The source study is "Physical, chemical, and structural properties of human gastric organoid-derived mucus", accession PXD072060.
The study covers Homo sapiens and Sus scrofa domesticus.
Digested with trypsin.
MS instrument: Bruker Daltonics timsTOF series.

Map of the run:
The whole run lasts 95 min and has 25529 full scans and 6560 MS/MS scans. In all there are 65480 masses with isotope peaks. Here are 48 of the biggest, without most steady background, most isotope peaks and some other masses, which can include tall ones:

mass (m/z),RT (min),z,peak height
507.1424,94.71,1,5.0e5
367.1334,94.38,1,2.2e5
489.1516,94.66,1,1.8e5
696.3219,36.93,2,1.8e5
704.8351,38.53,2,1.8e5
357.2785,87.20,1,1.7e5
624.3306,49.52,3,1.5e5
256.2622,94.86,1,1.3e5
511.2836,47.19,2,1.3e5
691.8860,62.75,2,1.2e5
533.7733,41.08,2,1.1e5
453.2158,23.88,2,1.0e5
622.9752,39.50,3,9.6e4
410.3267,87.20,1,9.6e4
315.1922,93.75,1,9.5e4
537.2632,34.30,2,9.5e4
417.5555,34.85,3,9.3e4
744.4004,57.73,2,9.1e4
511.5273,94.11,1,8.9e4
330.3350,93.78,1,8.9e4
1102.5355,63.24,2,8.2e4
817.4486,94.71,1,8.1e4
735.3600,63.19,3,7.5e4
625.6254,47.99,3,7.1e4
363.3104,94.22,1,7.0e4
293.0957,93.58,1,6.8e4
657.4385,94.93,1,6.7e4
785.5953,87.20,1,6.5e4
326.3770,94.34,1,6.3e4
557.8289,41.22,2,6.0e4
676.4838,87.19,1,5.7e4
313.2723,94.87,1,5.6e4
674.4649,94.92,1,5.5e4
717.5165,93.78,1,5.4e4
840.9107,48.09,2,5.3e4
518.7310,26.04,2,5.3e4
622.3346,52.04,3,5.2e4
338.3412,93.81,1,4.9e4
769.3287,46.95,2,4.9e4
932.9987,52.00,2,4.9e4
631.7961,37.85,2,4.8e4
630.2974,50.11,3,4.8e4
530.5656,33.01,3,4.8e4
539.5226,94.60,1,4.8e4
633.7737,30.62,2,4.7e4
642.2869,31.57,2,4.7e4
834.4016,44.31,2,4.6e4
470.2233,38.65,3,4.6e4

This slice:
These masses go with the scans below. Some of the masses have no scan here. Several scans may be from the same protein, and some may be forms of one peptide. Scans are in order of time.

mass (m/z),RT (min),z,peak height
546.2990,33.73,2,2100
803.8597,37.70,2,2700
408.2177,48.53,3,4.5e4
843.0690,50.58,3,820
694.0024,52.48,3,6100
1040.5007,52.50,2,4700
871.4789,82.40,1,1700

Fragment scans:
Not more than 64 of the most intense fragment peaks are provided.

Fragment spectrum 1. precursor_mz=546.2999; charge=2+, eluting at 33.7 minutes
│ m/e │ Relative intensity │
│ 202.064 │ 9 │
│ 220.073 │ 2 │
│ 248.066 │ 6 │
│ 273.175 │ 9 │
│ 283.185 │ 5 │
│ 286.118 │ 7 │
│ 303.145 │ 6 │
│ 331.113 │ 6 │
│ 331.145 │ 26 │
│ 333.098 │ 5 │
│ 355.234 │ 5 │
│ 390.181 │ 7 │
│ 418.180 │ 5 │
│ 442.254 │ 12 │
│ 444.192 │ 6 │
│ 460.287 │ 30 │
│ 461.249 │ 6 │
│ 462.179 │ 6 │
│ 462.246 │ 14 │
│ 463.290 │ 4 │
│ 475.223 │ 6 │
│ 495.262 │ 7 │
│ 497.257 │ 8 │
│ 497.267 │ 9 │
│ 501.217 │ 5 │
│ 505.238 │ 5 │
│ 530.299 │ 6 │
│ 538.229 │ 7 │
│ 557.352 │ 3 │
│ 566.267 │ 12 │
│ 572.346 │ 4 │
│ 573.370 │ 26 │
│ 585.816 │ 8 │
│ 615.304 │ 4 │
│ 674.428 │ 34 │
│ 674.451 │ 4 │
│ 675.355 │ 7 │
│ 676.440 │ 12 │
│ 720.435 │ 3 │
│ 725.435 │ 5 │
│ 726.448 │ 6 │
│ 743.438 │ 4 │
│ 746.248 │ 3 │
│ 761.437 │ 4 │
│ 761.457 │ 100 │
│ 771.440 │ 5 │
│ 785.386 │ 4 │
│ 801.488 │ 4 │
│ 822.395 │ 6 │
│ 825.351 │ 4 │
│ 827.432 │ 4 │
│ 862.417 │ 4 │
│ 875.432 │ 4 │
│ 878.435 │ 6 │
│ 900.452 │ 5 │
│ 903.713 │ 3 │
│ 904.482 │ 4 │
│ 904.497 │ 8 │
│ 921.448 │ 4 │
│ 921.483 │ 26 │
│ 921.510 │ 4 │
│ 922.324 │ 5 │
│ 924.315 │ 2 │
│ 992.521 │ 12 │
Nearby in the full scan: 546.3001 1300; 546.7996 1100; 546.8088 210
Peptide call: VAC(+57.02)STISVVR
Chance of being right: 0.99
From: Mucin-2 (A0A8D1ICB6, Sus scrofa)
Identified fragments: y4 = 460.287, y5 = 573.370, y6 = 674.428, y7 = 761.457, y8 = 921.483, y8++ = 461.249, y9 = 992.521, b3 = 331.145, b4 = 418.180, y7-H2O = 743.438, b5-H2O = 501.217, a3 = 303.145, a4 = 390.181

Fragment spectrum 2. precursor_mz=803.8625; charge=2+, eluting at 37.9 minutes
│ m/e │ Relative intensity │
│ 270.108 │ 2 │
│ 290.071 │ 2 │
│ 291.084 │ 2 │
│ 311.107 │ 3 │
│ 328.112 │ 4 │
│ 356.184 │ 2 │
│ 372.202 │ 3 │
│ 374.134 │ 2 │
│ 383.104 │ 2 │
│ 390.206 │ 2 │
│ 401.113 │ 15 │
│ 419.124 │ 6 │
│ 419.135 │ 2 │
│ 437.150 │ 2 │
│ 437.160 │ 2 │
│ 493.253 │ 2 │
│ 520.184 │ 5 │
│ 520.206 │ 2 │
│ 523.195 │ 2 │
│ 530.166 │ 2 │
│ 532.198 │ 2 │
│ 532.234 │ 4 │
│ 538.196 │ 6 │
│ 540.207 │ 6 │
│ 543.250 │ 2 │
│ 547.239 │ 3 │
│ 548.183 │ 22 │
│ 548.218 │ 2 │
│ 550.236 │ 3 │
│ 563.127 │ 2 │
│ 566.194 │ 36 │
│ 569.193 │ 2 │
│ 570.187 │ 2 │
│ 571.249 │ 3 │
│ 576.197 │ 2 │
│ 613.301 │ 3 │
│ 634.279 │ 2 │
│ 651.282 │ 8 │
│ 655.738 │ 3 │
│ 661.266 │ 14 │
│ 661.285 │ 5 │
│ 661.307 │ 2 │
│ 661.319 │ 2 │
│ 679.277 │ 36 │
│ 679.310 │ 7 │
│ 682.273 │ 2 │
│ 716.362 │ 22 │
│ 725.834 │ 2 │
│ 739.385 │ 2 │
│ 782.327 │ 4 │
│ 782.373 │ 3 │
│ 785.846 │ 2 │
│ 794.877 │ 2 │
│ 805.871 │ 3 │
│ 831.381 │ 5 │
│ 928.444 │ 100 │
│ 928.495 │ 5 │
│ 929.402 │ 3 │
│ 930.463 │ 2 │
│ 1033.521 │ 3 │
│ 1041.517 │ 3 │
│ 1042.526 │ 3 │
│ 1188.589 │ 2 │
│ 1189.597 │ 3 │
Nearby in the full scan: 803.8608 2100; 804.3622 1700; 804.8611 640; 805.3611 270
Peptide call: EC(+57.02)EFIPDPQQSEK
Chance of being right: 0.90
From: Calcium-activated chloride channel regulator 1 (CLCA1, Q9TUB5, Sus scrofa)
Identified fragments: y6 = 716.362, y7 = 831.381, y8 = 928.444, y9 = 1041.517, y10 = 1188.589, b3 = 419.124, b4 = 566.194, b5 = 679.277, b3-H2O = 401.113, b4-H2O = 548.183, b5-H2O = 661.266, a4 = 538.196, a5 = 651.282, EFI internal = 390.206, C(+57.02)EF internal = 437.150, C(+57.02)EFI internal = 550.236, y9 isotope = 1042.526, y10 isotope = 1189.597

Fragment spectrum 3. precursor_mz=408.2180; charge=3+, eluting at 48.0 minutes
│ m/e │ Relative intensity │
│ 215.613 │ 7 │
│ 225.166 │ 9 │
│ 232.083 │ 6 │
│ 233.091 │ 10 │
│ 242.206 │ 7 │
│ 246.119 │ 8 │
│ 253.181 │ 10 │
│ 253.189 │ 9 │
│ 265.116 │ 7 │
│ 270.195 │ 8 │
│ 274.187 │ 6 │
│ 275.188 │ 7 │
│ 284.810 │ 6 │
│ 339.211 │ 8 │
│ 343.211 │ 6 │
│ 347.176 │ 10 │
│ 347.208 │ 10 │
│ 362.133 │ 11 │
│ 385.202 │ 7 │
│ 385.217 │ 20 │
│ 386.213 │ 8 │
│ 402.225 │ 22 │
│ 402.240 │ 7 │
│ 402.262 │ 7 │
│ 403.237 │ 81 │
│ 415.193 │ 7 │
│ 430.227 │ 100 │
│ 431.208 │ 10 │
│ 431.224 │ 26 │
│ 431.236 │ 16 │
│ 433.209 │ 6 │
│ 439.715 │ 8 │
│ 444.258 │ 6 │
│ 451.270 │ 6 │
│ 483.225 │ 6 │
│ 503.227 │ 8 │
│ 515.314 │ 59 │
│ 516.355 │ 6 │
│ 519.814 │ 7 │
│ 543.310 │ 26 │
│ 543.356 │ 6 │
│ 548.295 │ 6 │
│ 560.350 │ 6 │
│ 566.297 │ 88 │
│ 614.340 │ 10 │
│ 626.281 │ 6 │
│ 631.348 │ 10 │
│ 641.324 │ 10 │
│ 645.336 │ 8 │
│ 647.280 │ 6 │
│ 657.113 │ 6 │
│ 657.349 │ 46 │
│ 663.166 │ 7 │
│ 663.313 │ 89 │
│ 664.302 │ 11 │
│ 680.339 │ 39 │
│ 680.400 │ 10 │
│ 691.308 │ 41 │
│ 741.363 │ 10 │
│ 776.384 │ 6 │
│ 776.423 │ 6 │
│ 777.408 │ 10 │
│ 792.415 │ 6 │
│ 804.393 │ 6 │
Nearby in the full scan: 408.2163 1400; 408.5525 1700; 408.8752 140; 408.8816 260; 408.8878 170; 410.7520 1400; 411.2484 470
Peptide call: unassigned

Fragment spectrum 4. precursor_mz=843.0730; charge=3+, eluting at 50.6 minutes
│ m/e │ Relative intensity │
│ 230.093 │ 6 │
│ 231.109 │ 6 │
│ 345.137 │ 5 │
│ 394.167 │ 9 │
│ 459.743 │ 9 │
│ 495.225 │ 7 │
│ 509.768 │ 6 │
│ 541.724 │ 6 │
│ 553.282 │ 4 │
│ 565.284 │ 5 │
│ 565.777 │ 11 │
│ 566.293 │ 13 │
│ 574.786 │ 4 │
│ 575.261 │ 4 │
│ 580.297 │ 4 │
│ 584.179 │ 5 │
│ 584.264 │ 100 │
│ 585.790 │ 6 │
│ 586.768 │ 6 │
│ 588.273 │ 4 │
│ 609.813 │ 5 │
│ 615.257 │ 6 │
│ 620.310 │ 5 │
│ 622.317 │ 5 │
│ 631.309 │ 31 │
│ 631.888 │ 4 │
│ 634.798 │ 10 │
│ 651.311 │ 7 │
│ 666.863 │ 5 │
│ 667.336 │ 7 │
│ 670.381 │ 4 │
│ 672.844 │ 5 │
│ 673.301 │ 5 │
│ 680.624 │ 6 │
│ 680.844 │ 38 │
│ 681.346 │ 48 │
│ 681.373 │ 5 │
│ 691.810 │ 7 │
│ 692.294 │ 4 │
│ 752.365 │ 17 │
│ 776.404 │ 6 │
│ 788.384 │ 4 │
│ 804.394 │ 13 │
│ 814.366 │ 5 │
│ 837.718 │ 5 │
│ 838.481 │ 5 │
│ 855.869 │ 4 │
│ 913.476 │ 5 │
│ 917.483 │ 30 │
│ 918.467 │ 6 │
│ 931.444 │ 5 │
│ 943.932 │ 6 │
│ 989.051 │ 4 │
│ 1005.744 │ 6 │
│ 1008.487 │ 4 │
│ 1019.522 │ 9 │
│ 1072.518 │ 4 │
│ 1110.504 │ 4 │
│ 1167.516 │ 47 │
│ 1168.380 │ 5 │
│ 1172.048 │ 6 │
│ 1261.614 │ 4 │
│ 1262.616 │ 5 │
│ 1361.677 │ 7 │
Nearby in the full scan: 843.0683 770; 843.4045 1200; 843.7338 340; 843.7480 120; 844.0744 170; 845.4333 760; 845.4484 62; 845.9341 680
Peptide call: SPQGSFSIITENVPC(+57.02)GTTGVTC(+57.02)SK
Chance of being right: 0.90
From: Mucin-2 (A0A8D1ICB6, Sus scrofa)
Identified fragments: y4 = 495.225, y6 = 651.311, y7 = 752.365, y11 = 1167.516, y11++ = 584.264, y22++ = 1172.048, b8 = 804.394, b9 = 917.483, b12 = 1261.614, y11-H2O++ = 575.261, b7-H2O = 673.301, a8 = 776.404, b12 isotope = 1262.616

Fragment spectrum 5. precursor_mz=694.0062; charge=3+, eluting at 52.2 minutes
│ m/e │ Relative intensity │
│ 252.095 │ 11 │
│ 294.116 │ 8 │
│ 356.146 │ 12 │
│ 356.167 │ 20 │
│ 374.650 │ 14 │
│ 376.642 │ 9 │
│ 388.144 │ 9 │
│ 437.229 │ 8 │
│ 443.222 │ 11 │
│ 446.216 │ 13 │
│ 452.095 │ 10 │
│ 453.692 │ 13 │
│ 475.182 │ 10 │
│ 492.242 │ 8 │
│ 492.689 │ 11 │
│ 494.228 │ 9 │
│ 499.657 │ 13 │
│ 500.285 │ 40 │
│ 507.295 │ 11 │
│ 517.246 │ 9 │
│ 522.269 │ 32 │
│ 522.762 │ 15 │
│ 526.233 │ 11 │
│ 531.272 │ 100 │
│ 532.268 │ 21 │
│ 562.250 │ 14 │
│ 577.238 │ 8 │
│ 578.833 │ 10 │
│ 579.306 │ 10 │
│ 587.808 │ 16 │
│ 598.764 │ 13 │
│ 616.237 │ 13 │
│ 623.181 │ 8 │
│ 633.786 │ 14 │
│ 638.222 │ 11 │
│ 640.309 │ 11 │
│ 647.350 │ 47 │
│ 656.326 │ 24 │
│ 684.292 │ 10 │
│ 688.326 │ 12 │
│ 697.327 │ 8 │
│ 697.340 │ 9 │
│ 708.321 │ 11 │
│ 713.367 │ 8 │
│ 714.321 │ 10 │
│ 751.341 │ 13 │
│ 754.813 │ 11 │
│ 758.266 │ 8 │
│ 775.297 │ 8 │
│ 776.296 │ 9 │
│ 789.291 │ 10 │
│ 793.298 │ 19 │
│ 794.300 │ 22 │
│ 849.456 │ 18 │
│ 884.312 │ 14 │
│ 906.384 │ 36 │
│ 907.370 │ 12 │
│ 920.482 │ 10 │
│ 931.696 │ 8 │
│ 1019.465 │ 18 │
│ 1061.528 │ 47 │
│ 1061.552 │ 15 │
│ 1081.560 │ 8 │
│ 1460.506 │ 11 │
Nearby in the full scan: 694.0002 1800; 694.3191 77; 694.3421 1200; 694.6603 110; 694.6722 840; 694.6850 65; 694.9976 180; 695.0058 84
Peptide call: GTC(+57.02)QC(+57.02)SVILPDTTFPVER
Chance of being right: 0.90
From: Olfactomedin 4 (A0A8D1XEM5, Sus scrofa)
Identified fragments: y4 = 500.285, y5 = 647.350, y7 = 849.456, y9 = 1061.528, y9++ = 531.272, y10++ = 587.808, b7 = 793.298, b8 = 906.384, b9 = 1019.465, y9-H2O++ = 522.269, y9-NH3++ = 522.762, b7-H2O = 775.297, precursor-NH3+++ = 688.326, PDTTF internal = 562.250

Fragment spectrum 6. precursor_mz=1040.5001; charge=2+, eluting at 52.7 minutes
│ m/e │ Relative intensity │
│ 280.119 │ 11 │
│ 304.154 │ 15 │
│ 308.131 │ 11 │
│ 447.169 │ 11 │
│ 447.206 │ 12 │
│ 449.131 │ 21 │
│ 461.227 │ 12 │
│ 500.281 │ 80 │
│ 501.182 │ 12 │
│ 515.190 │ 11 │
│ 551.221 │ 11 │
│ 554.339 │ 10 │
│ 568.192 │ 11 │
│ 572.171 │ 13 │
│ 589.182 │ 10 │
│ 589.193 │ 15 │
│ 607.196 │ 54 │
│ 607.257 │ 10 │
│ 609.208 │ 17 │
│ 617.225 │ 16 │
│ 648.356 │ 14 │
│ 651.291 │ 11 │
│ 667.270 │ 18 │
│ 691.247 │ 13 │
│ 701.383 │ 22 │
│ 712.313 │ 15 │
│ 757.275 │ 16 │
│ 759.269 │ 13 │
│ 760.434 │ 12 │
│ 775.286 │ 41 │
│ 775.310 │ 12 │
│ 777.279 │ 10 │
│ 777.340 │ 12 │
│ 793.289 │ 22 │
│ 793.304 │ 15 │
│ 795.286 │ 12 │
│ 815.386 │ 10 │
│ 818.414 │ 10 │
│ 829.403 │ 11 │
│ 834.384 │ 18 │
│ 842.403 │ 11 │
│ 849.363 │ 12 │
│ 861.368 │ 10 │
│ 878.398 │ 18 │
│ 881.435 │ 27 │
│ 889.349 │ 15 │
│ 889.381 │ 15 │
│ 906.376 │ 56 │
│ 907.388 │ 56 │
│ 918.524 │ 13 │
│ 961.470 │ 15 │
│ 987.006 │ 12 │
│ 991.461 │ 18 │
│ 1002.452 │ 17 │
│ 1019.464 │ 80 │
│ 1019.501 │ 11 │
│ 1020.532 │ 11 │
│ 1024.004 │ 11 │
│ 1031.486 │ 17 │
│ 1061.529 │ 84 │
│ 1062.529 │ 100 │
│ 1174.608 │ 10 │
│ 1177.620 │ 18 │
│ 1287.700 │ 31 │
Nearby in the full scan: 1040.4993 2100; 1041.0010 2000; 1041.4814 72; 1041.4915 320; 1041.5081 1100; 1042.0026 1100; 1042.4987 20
Same neutral mass as scan 5, in a different charge state and at about the same time. Recurring here: that scan's b7, b8, b9, y4 and y9.
Peptide call: GTC(+57.02)QC(+57.02)SVILPDTTFPVER
Chance of being right: 0.90
From: Olfactomedin 4 (A0A8D1XEM5, Sus scrofa)
Identified fragments: y4 = 500.281, y9 = 1061.529, y10 = 1174.608, y11 = 1287.700, y15++ = 881.435, y16++ = 961.470, b4 = 447.169, b5 = 607.196, b7 = 793.289, b8 = 906.376, b9 = 1019.464, b5-H2O = 589.182, b7-H2O = 775.286, b8-NH3 = 889.349, b9-NH3 = 1002.452, precursor-H2O++ = 1031.486, b8 isotope = 907.388, y9 isotope = 1062.529

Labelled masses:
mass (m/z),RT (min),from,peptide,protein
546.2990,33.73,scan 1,VAC(+57.02)STISVVR,Mucin-2 (A0A8D1ICB6)
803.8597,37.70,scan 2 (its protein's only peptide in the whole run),EC(+57.02)EFIPDPQQSEK,CLCA1 (rests on one peptide)
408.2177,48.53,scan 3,unlabelled,-
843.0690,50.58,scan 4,SPQGSFSIITENVPC(+57.02)GTTGVTC(+57.02)SK,Mucin-2 (A0A8D1ICB6)
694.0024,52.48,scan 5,GTC(+57.02)QC(+57.02)SVILPDTTFPVER,Olfactomedin 4 (A0A8D1XEM5)
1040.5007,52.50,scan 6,GTC(+57.02)QC(+57.02)SVILPDTTFPVER,Olfactomedin 4 (A0A8D1XEM5)
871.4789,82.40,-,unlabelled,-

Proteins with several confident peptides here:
- Scans 1 and 4: 2 peptides of Mucin-2 (A0A8D1ICB6, Sus scrofa). These scans cover residues 895-918 and 4115-4124 of its 4222 residues.